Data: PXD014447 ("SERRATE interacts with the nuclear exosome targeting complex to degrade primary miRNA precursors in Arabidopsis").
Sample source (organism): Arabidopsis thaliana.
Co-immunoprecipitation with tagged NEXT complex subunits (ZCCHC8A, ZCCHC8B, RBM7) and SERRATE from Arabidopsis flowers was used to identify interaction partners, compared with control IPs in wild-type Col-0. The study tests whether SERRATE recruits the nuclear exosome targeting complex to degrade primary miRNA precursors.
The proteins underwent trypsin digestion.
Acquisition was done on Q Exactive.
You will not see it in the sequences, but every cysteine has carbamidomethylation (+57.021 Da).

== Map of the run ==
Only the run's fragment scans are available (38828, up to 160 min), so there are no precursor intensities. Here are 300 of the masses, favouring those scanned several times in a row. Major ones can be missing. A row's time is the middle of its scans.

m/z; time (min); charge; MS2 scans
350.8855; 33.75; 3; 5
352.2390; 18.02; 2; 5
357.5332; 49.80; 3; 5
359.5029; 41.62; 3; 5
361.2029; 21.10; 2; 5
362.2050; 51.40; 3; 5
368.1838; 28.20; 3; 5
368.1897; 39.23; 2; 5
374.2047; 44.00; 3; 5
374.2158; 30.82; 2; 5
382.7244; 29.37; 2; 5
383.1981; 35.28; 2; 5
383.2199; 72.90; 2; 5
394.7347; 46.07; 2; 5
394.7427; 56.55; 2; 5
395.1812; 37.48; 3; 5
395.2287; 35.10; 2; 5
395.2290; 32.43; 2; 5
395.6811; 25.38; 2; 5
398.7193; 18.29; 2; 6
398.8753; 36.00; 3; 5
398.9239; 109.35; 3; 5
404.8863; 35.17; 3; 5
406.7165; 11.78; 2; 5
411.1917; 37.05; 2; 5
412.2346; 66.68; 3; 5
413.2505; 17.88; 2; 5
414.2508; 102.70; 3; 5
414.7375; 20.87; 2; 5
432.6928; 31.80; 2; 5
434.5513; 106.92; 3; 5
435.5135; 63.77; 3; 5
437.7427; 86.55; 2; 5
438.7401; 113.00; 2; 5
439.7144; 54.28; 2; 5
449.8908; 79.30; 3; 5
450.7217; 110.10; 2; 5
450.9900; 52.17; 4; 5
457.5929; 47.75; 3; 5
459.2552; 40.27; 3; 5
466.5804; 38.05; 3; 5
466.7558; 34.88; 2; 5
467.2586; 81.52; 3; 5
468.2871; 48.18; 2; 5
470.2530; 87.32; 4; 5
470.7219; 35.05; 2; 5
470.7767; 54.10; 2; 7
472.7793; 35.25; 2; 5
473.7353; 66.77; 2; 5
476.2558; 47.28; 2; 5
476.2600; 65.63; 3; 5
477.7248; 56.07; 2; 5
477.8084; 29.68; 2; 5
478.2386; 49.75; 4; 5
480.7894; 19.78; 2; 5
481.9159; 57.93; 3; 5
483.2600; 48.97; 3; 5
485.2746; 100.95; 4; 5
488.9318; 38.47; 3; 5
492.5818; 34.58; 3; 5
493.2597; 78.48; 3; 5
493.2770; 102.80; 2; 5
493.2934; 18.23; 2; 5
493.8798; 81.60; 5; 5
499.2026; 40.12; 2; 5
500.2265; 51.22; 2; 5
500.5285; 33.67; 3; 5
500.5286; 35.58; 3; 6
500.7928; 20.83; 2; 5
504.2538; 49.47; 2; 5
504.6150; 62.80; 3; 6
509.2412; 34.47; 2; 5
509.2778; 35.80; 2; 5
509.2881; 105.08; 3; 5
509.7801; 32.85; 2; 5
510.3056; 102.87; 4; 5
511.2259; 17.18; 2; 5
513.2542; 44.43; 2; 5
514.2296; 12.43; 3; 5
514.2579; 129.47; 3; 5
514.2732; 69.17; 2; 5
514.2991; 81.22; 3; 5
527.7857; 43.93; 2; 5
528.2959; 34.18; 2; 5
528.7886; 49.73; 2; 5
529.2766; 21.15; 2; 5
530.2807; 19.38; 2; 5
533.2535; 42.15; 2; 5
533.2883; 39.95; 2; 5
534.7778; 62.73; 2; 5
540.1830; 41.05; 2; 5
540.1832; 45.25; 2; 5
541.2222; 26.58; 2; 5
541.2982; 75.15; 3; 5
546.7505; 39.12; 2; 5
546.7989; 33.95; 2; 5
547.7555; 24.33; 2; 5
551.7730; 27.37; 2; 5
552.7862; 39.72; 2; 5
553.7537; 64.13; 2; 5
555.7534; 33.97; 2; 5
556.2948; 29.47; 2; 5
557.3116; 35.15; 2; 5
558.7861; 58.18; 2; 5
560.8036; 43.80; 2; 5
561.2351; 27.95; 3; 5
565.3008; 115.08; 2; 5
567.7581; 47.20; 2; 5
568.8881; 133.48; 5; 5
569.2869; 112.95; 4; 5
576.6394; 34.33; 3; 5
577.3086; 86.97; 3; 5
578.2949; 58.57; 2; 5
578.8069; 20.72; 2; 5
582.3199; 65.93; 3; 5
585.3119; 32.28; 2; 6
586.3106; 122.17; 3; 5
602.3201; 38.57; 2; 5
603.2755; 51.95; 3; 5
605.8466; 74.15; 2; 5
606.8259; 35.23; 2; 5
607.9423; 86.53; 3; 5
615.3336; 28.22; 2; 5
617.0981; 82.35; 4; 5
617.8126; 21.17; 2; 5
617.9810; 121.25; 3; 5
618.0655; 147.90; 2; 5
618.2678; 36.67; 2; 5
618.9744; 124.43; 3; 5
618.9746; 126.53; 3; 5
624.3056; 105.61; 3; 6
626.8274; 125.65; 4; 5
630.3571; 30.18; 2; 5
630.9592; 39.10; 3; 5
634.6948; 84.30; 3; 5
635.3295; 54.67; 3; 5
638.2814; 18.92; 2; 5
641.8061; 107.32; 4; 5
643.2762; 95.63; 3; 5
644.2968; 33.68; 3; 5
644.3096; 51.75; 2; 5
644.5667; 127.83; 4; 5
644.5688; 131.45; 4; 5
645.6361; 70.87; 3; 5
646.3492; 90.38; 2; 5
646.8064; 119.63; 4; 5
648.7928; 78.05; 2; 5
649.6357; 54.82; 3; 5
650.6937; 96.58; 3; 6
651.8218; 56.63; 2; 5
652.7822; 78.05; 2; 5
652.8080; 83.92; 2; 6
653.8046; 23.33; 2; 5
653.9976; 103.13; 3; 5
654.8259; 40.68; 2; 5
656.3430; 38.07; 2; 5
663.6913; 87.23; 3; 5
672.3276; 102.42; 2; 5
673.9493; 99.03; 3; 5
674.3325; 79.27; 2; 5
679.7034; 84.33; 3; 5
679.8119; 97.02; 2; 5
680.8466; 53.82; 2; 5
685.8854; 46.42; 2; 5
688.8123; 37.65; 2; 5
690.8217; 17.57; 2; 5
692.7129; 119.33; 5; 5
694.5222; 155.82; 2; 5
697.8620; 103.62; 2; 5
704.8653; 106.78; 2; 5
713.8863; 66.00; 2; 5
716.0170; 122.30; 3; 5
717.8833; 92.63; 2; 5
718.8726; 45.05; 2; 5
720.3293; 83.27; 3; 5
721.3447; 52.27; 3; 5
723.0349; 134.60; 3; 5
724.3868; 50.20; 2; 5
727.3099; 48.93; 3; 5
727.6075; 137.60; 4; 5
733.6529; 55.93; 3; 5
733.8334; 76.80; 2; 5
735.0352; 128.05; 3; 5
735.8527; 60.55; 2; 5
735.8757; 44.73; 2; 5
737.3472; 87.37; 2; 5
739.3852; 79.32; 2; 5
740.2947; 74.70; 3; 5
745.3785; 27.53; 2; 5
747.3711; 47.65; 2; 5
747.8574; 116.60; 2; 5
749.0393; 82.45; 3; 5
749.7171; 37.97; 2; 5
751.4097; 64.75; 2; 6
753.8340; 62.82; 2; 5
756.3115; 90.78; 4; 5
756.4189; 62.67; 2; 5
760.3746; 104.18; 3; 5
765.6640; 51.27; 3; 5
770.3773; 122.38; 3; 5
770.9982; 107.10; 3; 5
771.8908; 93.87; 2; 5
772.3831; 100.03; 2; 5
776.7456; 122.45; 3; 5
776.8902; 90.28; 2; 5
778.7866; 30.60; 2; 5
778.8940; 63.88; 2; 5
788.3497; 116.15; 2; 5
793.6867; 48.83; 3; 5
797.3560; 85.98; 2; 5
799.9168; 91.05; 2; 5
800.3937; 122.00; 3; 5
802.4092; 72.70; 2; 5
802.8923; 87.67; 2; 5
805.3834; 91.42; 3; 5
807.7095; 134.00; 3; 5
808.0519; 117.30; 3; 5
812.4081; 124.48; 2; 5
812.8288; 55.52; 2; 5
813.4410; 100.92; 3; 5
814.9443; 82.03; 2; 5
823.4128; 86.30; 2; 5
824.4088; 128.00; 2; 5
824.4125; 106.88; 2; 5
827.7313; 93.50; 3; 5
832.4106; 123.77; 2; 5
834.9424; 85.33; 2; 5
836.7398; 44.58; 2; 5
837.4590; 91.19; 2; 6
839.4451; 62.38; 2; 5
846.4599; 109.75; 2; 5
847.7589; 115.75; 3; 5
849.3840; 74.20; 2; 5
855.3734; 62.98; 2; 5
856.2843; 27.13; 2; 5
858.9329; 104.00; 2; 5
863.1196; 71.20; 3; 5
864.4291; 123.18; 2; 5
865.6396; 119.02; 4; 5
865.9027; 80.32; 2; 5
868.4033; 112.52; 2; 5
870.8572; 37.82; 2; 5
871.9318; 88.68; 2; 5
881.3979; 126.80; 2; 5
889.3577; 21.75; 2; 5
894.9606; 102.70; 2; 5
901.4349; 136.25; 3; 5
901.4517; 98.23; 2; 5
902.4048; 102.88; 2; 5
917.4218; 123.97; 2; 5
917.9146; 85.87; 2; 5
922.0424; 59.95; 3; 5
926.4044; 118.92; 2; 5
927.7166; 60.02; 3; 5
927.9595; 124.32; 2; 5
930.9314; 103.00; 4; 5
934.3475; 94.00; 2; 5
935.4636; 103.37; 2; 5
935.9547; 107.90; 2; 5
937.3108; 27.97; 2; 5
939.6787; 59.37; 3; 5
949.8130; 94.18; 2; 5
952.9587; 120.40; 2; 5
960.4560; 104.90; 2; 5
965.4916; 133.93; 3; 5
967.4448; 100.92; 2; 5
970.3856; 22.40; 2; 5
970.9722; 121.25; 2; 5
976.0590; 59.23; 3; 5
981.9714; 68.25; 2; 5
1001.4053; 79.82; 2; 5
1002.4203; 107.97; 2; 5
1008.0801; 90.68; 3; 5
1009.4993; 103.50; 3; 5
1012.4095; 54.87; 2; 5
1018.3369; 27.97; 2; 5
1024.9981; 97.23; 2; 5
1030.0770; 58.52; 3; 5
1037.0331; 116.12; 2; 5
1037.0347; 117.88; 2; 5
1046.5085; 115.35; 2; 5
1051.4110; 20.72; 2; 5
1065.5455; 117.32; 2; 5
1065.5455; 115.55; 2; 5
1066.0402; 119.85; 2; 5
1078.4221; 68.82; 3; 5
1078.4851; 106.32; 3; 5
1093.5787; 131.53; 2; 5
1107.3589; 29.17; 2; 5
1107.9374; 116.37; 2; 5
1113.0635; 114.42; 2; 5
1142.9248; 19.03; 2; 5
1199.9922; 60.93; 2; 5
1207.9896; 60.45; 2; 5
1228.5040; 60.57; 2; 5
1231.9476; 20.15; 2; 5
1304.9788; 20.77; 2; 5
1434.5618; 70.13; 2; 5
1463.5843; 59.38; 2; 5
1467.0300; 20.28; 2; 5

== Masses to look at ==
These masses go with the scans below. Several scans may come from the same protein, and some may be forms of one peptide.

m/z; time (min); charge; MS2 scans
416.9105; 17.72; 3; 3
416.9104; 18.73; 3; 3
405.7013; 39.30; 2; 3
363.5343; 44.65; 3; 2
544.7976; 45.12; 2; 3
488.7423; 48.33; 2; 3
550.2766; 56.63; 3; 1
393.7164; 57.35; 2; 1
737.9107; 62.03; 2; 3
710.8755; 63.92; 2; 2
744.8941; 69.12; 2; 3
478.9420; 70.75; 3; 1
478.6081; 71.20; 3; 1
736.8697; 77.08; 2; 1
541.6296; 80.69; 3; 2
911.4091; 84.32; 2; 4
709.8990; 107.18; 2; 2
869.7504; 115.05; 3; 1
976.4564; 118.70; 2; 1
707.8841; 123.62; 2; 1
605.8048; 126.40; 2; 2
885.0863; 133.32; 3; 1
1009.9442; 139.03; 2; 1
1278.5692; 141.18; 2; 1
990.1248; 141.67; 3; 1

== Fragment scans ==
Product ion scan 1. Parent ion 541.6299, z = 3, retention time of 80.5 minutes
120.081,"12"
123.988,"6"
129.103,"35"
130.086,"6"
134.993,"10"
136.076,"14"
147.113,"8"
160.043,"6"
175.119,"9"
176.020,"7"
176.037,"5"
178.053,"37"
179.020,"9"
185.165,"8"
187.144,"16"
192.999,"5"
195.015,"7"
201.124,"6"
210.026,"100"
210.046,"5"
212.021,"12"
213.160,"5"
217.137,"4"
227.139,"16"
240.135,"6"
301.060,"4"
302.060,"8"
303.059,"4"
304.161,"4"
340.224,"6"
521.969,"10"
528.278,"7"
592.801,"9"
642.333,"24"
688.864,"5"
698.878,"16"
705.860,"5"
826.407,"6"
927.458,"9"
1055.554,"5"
Peak assignments: 147.113 (y_1), 826.407 (y_7), 927.458 (y_8), 1055.554 (y_9), 528.278 (y_9++), 592.801 (y_10++), 642.333 (y_11++), 698.878 (y_12++), 227.139 (b_2), 340.224 (b_3), 129.103 (y_1-H2O), 130.086 (y_1-NH3), 136.076 (immonium Y)
Potential peptides:
1) [Acetyl]-ALLVEKTSSGREYK | 0.99
From: Adenosylhomocysteinase 1 (SAHH1, O23255) (or a close relative)

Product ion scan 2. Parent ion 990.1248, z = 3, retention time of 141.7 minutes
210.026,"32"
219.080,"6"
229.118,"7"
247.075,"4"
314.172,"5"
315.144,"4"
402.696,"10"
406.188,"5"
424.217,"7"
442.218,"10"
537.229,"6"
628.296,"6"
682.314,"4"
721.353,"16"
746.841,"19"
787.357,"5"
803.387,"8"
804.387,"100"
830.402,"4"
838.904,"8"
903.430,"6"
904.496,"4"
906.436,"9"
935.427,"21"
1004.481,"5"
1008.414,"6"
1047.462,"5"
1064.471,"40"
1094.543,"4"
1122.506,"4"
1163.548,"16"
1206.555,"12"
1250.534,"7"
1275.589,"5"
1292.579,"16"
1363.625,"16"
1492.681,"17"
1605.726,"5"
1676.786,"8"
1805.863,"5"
Peak assignments: 406.188 (y_3), 537.229 (y_4), 804.387 (y_7), 402.696 (y_7++), 935.427 (y_8), 1064.471 (y_9), 1163.548 (y_10), 1292.579 (y_11), 247.075 (b_2), 1008.414 (b_9), 1250.534 (b_11), 1363.625 (b_12), 682.314 (b_12++), 1492.681 (b_13), 746.841 (b_13++), 1605.726 (b_14), 803.387 (b_14++), 1676.786 (b_15), 838.904 (b_15++), 1805.863 (b_16), 903.430 (b_16++), 787.357 (y_7-NH3), 1047.462 (y_9-NH3), 830.402 (b_15-NH3++), 1122.506 (b_20-H2O++), 219.080 (a_2), 229.118 (int EV), 314.172 (int ELA)
Potential peptides:
1) DMSQADFGRLELELAEVEMPGLMACR | 0.99
From: Adenosylhomocysteinase 1 (SAHH1, O23255)

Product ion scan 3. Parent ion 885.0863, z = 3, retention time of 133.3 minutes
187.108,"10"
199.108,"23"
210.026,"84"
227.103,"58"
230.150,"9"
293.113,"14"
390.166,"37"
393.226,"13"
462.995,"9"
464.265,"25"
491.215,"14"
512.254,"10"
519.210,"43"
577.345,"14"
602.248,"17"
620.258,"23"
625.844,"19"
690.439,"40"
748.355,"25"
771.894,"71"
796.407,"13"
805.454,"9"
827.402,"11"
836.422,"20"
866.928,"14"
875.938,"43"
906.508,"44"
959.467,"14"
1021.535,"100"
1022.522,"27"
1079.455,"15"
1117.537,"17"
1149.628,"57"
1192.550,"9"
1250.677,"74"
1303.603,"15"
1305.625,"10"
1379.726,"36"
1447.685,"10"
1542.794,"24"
Peak assignments: 512.254 (y_4), 796.407 (y_7), 959.467 (y_8), 1117.537 (y_10), 1303.603 (y_12), 187.108 (b_2)
Potential peptides:
1) SVDCFEKLEQIGEGTYGQVYMAK at M+1 | 0.90
From: Cyclin-dependent kinase C-2 (CDKC-2, Q8W4P1) (or a close relative)

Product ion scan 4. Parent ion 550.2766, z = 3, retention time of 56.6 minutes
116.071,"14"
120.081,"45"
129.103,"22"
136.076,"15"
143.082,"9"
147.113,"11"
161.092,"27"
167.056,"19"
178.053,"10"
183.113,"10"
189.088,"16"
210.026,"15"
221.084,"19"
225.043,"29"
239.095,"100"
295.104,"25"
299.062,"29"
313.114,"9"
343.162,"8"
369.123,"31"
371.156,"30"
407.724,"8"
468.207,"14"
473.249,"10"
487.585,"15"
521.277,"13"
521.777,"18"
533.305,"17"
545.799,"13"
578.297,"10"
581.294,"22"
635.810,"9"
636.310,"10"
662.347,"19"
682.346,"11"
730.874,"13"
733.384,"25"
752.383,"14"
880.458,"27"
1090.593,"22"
Peak assignments: 147.113 (y_1), 533.305 (y_5), 662.347 (y_6), 733.384 (y_7), 880.458 (y_8), 1090.593 (y_10), 545.799 (y_10++), 682.346 (y_13++), 730.874 (y_14++), 487.585 (y_14+++), 189.088 (b_2), 129.103 (y_1-H2O), 161.092 (a_2), 371.156 (int PSGE), 468.207 (int PSGEP), 581.294 (int PSGEPI), 120.081 (immonium F)
Potential peptides:
1) TSPSGEPIFAEGSNKK | 0.99
From: Subtilisin-like protease SBT3.13 (SBT3.13, Q8GUK4)

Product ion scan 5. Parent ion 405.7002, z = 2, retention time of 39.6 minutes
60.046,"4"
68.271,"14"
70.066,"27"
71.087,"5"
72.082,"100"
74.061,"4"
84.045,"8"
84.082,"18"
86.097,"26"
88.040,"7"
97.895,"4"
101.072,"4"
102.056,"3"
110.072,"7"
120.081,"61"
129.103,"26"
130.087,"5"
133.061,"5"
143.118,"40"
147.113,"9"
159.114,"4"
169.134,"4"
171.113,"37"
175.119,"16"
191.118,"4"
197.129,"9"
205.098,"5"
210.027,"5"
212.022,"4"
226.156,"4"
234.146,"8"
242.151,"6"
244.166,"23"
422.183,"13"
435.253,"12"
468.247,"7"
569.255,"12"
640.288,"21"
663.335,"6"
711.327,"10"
Peak assignments: 175.119 (y_1), 422.183 (y_3), 569.255 (y_4), 640.288 (y_5), 711.327 (y_6), 171.113 (b_2), 242.151 (b_3), 143.118 (a_2), 60.046 (immonium S), 72.082 (immonium V), 120.081 (immonium F)
Potential peptides:
1) VAAFSCR | 0.99
From: Subtilisin-like protease SBT3.13 (SBT3.13, Q8GUK4)

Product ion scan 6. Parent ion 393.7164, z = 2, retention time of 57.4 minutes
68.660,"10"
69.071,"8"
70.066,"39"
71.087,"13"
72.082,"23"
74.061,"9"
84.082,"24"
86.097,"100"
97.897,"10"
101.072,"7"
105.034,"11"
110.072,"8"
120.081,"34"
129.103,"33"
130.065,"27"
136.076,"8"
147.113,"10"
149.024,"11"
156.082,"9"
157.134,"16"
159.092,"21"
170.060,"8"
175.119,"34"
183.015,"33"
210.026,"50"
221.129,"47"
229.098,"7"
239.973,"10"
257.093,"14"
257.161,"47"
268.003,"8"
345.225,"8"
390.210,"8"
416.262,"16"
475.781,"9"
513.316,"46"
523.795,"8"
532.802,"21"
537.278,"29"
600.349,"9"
Peak assignments: 175.119 (y_1), 345.225 (y_3), 416.262 (y_4), 513.316 (y_5), 257.161 (y_5++), 600.349 (y_6), 70.066 (immonium P), 72.082 (immonium V), 159.092 (immonium W)
Potential peptides:
1) WSPAAVR | 0.99
From: Subtilisin-like protease SBT3.13 (SBT3.13, Q8GUK4)

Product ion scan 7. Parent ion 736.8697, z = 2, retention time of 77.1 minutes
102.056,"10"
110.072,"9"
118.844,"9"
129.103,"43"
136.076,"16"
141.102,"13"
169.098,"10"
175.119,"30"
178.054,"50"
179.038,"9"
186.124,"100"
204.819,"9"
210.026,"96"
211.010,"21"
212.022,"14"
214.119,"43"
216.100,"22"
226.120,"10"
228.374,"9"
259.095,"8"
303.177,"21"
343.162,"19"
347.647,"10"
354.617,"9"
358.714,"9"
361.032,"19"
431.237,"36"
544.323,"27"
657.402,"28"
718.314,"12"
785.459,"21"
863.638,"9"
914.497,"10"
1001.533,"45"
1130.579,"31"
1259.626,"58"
Peak assignments: 175.119 (y_1), 303.177 (y_2), 431.237 (y_3), 544.323 (y_4), 657.402 (y_5), 785.459 (y_6), 914.497 (y_7), 1001.533 (y_8), 1130.579 (y_9), 1259.626 (y_10), 214.119 (b_2), 343.162 (b_3), 186.124 (a_2), 259.095 (int EE), 102.056 (immonium E)
Potential peptides:
1) NVEESEQLLQQR | 0.99
From: Mediator of RNA polymerase II transcription subunit 9 (MED9, Q8RWA2)

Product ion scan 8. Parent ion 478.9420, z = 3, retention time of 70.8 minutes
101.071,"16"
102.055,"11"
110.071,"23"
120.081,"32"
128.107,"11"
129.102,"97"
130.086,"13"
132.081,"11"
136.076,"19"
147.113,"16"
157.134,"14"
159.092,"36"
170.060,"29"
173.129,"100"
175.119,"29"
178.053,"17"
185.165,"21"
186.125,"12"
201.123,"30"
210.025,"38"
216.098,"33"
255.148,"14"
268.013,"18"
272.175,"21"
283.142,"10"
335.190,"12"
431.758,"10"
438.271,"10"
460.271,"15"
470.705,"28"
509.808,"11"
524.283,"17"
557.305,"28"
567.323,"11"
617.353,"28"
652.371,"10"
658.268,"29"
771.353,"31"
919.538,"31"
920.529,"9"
Peak assignments: 175.119 (y_1), 524.283 (y_4), 652.371 (y_5), 431.758 (y_7++), 919.538 (y_8), 460.271 (y_8++), 509.808 (y_9++), 617.353 (y_11++), 201.123 (b_2), 173.129 (a_2), 136.076 (immonium Y)
Potential peptides:
1) TVTNVGPIKSVYR at M+1 | 0.98
From: Subtilisin-like protease SBT3.13 (SBT3.13, Q8GUK4) (or a close relative)

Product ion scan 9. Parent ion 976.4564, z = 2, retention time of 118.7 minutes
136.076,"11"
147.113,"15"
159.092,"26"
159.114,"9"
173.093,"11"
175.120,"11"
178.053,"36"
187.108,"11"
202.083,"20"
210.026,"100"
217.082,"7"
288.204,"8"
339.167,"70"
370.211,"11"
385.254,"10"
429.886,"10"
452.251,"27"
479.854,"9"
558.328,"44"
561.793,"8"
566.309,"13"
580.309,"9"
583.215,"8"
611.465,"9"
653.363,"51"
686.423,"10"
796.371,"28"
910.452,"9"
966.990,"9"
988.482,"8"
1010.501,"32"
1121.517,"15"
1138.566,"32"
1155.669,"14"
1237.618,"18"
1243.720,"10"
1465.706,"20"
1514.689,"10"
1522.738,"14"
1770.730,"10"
Peak assignments: 175.120 (y_1), 288.204 (y_2), 566.309 (y_4), 796.371 (y_6), 1010.501 (y_8), 1138.566 (y_9), 1237.618 (y_10), 1465.706 (y_13), 1522.738 (y_14), 202.083 (b_3)
Potential peptides:
1) SGGGGGGGGGNVQTIDDFMLR | 0.90
From: Nuclear speckle RNA-binding protein A (NSRA, A1A6K6)

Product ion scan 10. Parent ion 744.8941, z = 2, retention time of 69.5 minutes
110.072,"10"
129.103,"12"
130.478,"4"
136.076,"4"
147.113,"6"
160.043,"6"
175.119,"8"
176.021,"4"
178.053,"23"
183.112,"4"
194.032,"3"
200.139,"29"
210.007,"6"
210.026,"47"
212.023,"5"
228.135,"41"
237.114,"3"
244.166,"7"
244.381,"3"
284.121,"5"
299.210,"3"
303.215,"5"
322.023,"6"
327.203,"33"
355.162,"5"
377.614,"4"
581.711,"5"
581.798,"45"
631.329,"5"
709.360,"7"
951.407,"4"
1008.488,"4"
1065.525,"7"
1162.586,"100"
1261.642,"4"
Peak assignments: 175.119 (y_1), 303.215 (y_2), 709.360 (y_5), 1065.525 (y_9), 1162.586 (y_10), 581.798 (y_10++), 1261.642 (y_11), 631.329 (y_11++), 228.135 (b_2), 327.203 (b_3), 200.139 (a_2), 299.210 (a_3), 355.162 (int PGEA), 136.076 (immonium Y)
Potential peptides:
1) NLVPGEAVYNEKR | 0.99
From: rRNA 2'-O-methyltransferase fibrillarin 1 (FIB1, Q9FEF8) (or a close relative)

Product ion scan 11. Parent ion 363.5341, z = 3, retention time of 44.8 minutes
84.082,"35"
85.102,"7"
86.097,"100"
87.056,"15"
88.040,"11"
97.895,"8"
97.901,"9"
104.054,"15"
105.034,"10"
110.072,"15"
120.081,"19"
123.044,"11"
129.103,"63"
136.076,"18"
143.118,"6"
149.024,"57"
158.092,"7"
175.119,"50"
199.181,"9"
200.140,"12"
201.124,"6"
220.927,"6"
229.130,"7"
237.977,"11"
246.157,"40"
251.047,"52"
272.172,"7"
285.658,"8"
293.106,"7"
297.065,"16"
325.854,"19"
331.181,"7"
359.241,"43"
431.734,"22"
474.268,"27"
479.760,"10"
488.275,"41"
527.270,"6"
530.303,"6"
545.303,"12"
Peak assignments: 175.119 (y_1), 246.157 (y_2), 359.241 (y_3), 474.268 (y_4), 545.303 (y_5), 200.140 (b_2), 331.181 (b_3), 158.092 (y_1-NH3), 229.130 (y_2-NH3), 527.270 (b_5-NH3), 84.082 (immonium K-NH3), 86.097 (immonium L/I), 87.056 (immonium N), 88.040 (immonium D), 104.054 (immonium M)
Potential peptides:
1) AKMVNADLAR | 0.99
From: Large ribosomal subunit protein uL4y (RPL4D, P49691) (or a close relative)

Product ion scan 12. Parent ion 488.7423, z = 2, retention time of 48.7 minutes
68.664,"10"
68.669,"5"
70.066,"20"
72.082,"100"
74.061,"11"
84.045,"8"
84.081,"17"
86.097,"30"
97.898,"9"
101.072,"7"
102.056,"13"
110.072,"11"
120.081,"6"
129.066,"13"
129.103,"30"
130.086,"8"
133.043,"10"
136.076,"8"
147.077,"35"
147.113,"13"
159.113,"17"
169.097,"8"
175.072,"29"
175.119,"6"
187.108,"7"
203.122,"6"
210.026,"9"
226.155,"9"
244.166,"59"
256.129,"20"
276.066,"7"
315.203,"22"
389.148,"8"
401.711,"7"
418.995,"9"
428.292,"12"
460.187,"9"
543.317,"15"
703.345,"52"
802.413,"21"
Peak assignments: 147.113 (y_1), 244.166 (y_2), 315.203 (y_3), 428.292 (y_4), 543.317 (y_5), 703.345 (y_6), 802.413 (y_7), 401.711 (y_7++), 175.072 (b_2), 129.103 (y_1-H2O), 130.086 (y_1-NH3), 226.155 (y_2-H2O), 256.129 (b_3-H2O), 147.077 (a_2), 159.113 (int SV-CO), 169.097 (int AP), 187.108 (int SV), 276.066 (int CD), 389.148 (int CDI), 460.187 (int CDIA), 70.066 (immonium P), 72.082 (immonium V), 84.081 (immonium K-NH3), 86.097 (immonium L/I), 133.043 (immonium C(cam))
Potential peptides:
1) SSVCDIAPK | 0.99
From: Tubulin beta-4 chain (TUBB4, P24636)

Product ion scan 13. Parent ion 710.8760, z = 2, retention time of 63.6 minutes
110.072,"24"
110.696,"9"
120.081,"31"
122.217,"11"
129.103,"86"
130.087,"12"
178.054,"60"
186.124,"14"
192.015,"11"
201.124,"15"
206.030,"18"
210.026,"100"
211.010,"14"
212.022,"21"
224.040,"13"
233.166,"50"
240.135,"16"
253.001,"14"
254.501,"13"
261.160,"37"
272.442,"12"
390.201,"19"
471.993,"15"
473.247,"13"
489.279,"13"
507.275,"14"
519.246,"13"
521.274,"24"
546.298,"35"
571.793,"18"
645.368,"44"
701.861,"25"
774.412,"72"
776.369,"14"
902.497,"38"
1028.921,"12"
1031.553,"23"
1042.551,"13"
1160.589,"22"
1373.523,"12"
Peak assignments: 546.298 (y_5), 645.368 (y_6), 774.412 (y_7), 902.497 (y_8), 1031.553 (y_9), 1160.589 (y_10), 261.160 (b_2), 390.201 (b_3), 519.246 (b_4), 776.369 (b_6), 507.275 (y_9-H2O++), 571.793 (y_10-H2O++), 233.166 (a_2), 701.861 (prec-H2O++), 201.124 (int VT), 120.081 (immonium F)
Potential peptides:
1) FLEEKEVTAQAR | 0.99
From: Nuclear transport factor 2 (NTF2, Q9FME2)

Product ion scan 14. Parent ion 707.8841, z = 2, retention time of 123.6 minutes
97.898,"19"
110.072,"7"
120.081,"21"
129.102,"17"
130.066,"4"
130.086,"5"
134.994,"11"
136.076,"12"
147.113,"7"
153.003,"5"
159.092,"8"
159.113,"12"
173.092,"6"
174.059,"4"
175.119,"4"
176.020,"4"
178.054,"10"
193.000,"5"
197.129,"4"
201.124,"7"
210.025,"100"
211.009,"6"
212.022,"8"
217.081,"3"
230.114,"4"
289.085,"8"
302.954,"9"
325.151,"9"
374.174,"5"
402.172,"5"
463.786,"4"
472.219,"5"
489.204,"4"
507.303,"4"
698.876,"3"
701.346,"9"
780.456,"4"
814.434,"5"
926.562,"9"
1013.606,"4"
Peak assignments: 147.113 (y_1), 926.562 (y_9), 463.786 (y_9++), 1013.606 (y_10), 507.303 (y_10++), 174.059 (b_1), 289.085 (b_2), 402.172 (b_3), 489.204 (b_4), 129.102 (y_1-H2O), 130.086 (y_1-NH3), 201.124 (y_2-NH3), 374.174 (a_3), 698.876 (prec-H2O++)
Potential peptides:
1) [Acetyl]-MDLSPVKEALAAK | 0.90
From: COP9 signalosome complex subunit 8 (CSN8, P43255)

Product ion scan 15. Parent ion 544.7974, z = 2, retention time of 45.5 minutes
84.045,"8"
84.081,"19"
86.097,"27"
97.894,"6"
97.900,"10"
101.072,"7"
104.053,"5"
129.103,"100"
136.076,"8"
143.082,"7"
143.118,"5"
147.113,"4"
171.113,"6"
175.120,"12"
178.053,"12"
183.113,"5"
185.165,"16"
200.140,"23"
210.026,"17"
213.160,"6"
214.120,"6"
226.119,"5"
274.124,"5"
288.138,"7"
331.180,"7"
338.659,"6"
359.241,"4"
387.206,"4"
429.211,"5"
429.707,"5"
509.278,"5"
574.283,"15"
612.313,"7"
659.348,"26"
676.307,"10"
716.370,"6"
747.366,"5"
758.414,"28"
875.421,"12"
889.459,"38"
The same neutral mass as scan 11, in a different charge state. Shared peaks include scan 11's b_2, b_3, y_1 and y_3.
Peak assignments: 175.120 (y_1), 359.241 (y_3), 659.348 (y_6), 758.414 (y_7), 889.459 (y_8), 509.278 (y_9++), 200.140 (b_2), 331.180 (b_3), 183.113 (b_2-NH3), 84.081 (immonium K-NH3), 86.097 (immonium L/I), 104.053 (immonium M)
Potential peptides:
1) AKMVNADLAR | 0.99
From: Large ribosomal subunit protein uL4y (RPL4D, P49691) (or a close relative)

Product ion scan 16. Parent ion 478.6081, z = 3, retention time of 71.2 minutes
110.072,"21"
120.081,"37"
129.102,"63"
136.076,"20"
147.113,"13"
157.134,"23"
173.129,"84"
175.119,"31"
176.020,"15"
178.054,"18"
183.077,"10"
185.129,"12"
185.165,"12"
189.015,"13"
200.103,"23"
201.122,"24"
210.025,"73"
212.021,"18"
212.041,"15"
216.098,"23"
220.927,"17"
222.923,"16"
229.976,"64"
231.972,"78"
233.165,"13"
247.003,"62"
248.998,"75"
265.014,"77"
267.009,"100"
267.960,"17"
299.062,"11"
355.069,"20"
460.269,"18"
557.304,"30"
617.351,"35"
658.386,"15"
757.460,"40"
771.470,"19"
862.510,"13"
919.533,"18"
Peak assignments: 175.119 (y_1), 862.510 (y_7), 919.533 (y_8), 460.269 (y_8++), 617.351 (y_11++), 201.122 (b_2), 173.129 (a_2), 136.076 (immonium Y)
Potential peptides:
1) TVTNVGPIKSVYR | 0.90
From: Subtilisin-like protease SBT3.13 (SBT3.13, Q8GUK4) (or a close relative)

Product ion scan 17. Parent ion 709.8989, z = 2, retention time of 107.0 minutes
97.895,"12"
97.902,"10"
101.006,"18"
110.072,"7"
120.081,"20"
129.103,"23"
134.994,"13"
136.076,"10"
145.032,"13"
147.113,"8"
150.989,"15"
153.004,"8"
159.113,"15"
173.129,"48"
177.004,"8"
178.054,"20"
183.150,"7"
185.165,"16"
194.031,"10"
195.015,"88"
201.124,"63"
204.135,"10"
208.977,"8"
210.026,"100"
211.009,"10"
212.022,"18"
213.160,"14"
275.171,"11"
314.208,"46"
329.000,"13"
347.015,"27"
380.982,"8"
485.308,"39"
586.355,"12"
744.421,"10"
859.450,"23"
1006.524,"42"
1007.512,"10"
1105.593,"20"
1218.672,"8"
Peak assignments: 147.113 (y_1), 204.135 (y_2), 275.171 (y_3), 485.308 (y_5), 586.355 (y_6), 744.421 (y_8), 859.450 (y_9), 1006.524 (y_10), 1105.593 (y_11), 1218.672 (y_12), 201.124 (b_2), 314.208 (b_3), 129.103 (y_1-H2O), 173.129 (a_2), 185.165 (int VL-CO), 213.160 (int VL), 120.081 (immonium F)
Potential peptides:
1) TVLVFDSATPIAGK | 0.99
From: Subtilisin-like protease SBT3.13 (SBT3.13, Q8GUK4)

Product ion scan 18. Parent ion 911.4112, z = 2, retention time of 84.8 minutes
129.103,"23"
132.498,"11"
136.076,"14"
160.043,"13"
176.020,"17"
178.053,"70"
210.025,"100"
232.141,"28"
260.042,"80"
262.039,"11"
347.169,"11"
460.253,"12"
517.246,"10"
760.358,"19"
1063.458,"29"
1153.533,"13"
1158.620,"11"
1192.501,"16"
Peak assignments: no ion series assigned
Potential peptides: not identified

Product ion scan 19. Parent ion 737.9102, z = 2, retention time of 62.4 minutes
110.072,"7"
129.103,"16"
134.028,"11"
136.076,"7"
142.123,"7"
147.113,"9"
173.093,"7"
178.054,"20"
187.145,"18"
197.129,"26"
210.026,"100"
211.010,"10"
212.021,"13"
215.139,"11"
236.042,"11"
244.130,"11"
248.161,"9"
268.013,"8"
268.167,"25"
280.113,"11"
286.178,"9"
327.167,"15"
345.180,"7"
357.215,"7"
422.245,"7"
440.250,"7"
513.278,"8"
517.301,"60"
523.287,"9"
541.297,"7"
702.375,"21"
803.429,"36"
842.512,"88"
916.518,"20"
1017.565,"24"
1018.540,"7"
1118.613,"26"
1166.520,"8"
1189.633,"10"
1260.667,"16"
Peak assignments: 147.113 (y_1), 248.161 (y_2), 517.301 (y_5), 702.375 (y_7), 803.429 (y_8), 916.518 (y_9), 1017.565 (y_10), 1118.613 (y_11), 1189.633 (y_12), 1260.667 (y_13), 215.139 (b_2), 286.178 (b_3), 357.215 (b_4), 129.103 (y_1-H2O), 197.129 (b_2-H2O), 268.167 (b_3-H2O), 440.250 (b_5-H2O), 541.297 (b_6-H2O), 187.145 (a_2), 173.093 (int TA), 244.130 (int TAA), 345.180 (int TAAT)
Potential peptides:
1) ITAATTLTGQPATTK | 0.99
From: Subtilisin-like protease SBT3.13 (SBT3.13, Q8GUK4)

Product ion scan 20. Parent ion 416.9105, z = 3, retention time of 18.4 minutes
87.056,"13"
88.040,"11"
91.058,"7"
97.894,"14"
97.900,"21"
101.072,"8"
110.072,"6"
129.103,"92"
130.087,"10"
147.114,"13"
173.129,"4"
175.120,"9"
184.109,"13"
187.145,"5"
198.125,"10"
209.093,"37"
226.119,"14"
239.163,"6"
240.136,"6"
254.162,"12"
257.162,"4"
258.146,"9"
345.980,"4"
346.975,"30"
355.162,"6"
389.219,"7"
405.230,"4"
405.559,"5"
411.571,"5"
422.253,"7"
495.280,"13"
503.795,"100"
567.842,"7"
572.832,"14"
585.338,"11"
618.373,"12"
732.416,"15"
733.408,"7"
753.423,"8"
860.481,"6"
Peak assignments: 147.114 (y_1), 389.219 (y_3), 585.338 (y_5), 753.423 (y_7), 503.795 (y_9++), 567.842 (y_10++), 129.103 (y_1-H2O), 130.087 (y_1-NH3), 257.162 (y_2-H2O), 258.146 (y_2-NH3), 495.280 (y_9-NH3++), 226.119 (b_2-NH3), 422.253 (b_8-NH3++), 87.056 (a_1), 618.373 (int PRPAPV), 101.072 (immonium Q)
Potential peptides:
1) NKPRPAPVNQK | 0.99
From: Nuclear transport factor 2 (NTF2, Q9FME2)

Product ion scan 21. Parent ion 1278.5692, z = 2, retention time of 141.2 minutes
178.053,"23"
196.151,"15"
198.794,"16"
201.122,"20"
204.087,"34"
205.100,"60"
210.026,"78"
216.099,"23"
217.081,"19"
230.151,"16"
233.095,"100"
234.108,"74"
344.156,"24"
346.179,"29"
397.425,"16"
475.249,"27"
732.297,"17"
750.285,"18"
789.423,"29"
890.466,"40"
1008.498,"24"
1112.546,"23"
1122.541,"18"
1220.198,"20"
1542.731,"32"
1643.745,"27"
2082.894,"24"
Peak assignments: 234.108 (y_2), 475.249 (y_5), 789.423 (y_7), 890.466 (y_8), 1542.731 (y_13), 1643.745 (y_14), 233.095 (b_2), 346.179 (b_3), 750.285 (b_7), 216.099 (y_2-H2O), 217.081 (y_2-NH3), 344.156 (y_4-H2O), 205.100 (a_2), 201.122 (int IS), 230.151 (int TK)
Potential peptides:
1) TMISDSDYTEFDNFTKWLGASQ | 0.90
From: Large ribosomal subunit protein uL4y (RPL4D, P49691) (or a close relative)

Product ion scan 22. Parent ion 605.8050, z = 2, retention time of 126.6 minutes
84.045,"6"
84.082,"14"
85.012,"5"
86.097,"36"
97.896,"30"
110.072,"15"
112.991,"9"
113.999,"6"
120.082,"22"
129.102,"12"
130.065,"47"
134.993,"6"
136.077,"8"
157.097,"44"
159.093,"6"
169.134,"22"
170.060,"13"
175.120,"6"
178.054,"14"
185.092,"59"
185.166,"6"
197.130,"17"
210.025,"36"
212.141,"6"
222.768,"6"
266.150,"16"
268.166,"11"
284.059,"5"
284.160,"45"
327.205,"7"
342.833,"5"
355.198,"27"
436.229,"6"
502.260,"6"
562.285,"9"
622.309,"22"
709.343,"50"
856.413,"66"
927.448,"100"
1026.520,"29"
Peak assignments: 436.229 (y_3), 622.309 (y_4), 709.343 (y_5), 856.413 (y_6), 927.448 (y_7), 1026.520 (y_8), 562.285 (y_9++), 185.092 (b_2), 284.160 (b_3), 355.198 (b_4), 502.260 (b_5), 266.150 (b_3-H2O), 157.097 (a_2), 327.205 (a_4), 169.134 (int PV-CO), 197.130 (int PV), 268.166 (int PVA), 120.082 (immonium F), 159.093 (immonium W)
Potential peptides:
1) SPVAFSWNRF | 0.99
From: Subtilisin-like protease SBT1.8 (SBT1.8, Q9ZUF6)

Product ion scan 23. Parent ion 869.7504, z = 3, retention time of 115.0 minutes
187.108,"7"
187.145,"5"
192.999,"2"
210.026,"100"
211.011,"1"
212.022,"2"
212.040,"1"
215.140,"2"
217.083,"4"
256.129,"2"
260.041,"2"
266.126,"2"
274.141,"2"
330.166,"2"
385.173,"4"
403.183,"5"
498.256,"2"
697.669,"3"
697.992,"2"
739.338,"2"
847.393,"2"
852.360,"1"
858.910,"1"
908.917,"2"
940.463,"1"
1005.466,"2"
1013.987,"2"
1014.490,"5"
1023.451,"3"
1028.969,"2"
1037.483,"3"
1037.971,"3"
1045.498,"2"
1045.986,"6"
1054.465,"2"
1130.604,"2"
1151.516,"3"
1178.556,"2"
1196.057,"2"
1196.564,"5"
Peak assignments: 1023.451 (y_11), 1151.516 (y_12), 1196.057 (y_23++), 215.140 (b_2), 940.463 (y_18-H2O++), 847.393 (b_8-NH3), 1178.556 (b_23-H2O++), 187.145 (a_2), 1196.564 (y_23++ iso1)
Potential peptides:
1) TIGSAYDRYLQSVQSGEGGSVSMGR at M+2 | 0.60
From: Nuclear speckle RNA-binding protein A (NSRA, A1A6K6), if the peptide is right

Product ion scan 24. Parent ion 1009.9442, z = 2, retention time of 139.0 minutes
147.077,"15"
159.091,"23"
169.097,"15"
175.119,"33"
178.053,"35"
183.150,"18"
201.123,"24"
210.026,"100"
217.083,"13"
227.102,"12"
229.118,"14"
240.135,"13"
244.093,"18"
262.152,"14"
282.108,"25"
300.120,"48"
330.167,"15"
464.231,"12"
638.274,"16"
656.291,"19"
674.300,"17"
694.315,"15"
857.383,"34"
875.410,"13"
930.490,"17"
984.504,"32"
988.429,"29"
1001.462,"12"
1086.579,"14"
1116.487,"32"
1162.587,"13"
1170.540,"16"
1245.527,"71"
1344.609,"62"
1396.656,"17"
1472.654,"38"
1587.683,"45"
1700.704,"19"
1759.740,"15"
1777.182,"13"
Peak assignments: 175.119 (y_1), 262.152 (y_2), 464.231 (y_4), 694.315 (y_6), 857.383 (y_7), 217.083 (b_2), 300.120 (b_3-H2O)
Potential peptides:
1) DTTLNGGVEQM[Oxidation]YTEMASR | 0.90
From: Large ribosomal subunit protein eL20x (RPL18AC, Q9LUD4)

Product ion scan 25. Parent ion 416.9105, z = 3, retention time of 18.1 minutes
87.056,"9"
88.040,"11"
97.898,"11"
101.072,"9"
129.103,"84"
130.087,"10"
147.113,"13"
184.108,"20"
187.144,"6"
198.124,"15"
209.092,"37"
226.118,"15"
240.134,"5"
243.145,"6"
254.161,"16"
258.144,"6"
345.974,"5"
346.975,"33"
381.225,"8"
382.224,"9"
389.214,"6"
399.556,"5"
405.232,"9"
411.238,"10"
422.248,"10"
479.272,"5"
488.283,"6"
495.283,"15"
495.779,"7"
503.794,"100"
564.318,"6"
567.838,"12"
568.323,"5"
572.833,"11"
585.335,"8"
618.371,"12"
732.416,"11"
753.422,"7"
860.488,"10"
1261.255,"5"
The same precursor as scan 20 and at about the same time. The peaks in common include that scan's y_1, y_3, y_5, y_7, y_9++ and y_10++.
Peak assignments: 147.113 (y_1), 389.214 (y_3), 488.283 (y_4), 585.335 (y_5), 753.422 (y_7), 503.794 (y_9++), 567.838 (y_10++), 243.145 (b_2), 381.225 (b_7++), 129.103 (y_1-H2O), 130.087 (y_1-NH3), 258.144 (y_2-NH3), 495.283 (y_9-NH3++), 226.118 (b_2-NH3), 479.272 (b_4-NH3), 422.248 (b_8-NH3++), 87.056 (a_1), 411.238 (prec-NH3+++), 254.161 (int PR), 618.371 (int PRPAPV), 101.072 (immonium Q)
Potential peptides:
1) NKPRPAPVNQK | 0.99
From: Nuclear transport factor 2 (NTF2, Q9FME2)

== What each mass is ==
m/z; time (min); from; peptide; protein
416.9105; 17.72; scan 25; NKPRPAPVNQK; NTF2
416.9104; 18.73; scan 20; NKPRPAPVNQK; NTF2
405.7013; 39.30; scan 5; VAAFSCR; SBT3.13
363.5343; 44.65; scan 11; AKMVNADLAR; RPL4D (or a close relative)
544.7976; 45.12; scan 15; AKMVNADLAR; RPL4D (or a close relative)
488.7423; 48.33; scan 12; SSVCDIAPK; TUBB4
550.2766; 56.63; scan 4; TSPSGEPIFAEGSNKK; SBT3.13
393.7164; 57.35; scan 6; WSPAAVR; SBT3.13
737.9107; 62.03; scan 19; ITAATTLTGQPATTK; SBT3.13
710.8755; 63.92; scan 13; FLEEKEVTAQAR; NTF2
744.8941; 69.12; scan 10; NLVPGEAVYNEKR; FIB1 (or a close relative)
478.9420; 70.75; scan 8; TVTNVGPIKSVYR at M+1; SBT3.13 (or a close relative)
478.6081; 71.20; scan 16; TVTNVGPIKSVYR; SBT3.13 (or a close relative)
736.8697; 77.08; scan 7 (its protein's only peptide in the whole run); NVEESEQLLQQR; MED9 (rests on one peptide)
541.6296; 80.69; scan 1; [Acetyl]-ALLVEKTSSGREYK; SAHH1 (or a close relative)
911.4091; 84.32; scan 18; not assigned; -
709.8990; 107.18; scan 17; TVLVFDSATPIAGK; SBT3.13
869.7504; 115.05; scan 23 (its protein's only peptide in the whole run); TIGSAYDRYLQSVQSGEGGSVSMGR at M+2 (uncertain); NSRA, if the peptide is right (rests on one peptide)
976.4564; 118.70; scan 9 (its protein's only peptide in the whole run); SGGGGGGGGGNVQTIDDFMLR; NSRA (rests on one peptide)
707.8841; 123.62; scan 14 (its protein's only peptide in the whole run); [Acetyl]-MDLSPVKEALAAK; CSN8 (rests on one peptide)
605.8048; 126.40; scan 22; SPVAFSWNRF; SBT1.8
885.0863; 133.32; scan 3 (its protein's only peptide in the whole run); SVDCFEKLEQIGEGTYGQVYMAK at M+1; CDKC-2 (or a close relative) (rests on one peptide)
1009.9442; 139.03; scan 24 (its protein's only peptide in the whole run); DTTLNGGVEQM[Oxidation]YTEMASR; RPL18AC (rests on one peptide)
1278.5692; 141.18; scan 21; TMISDSDYTEFDNFTKWLGASQ; RPL4D (or a close relative)
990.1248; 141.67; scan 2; DMSQADFGRLELELAEVEMPGLMACR; SAHH1

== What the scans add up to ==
- Scans 1 and 2: 2 peptides of Adenosylhomocysteinase 1 (SAHH1, O23255). These scans cover residues 2-15 and 18-43 of its 485 residues. 1 of the peptides could also come from a close relative.
- Scans 4, 5, 6, 8, 16, 17 and 19: 6 peptides of Subtilisin-like protease SBT3.13 (SBT3.13, Q8GUK4). These scans cover residues 424-437, 485-506, 569-575, 585-600 and 684-696 of its 766 residues. 1 of the peptides could also come from a close relative.
- Scans 11, 15 and 21: 2 peptides of Large ribosomal subunit protein uL4y (RPL4D, P49691). These scans cover residues 289-298 and 386-407 of its 407 residues. Each could also come from a close relative.
- Scans 13, 20 and 25: 2 peptides of Nuclear transport factor 2 (NTF2, Q9FME2). These scans cover residues 131-142 and 250-260 of its 460 residues.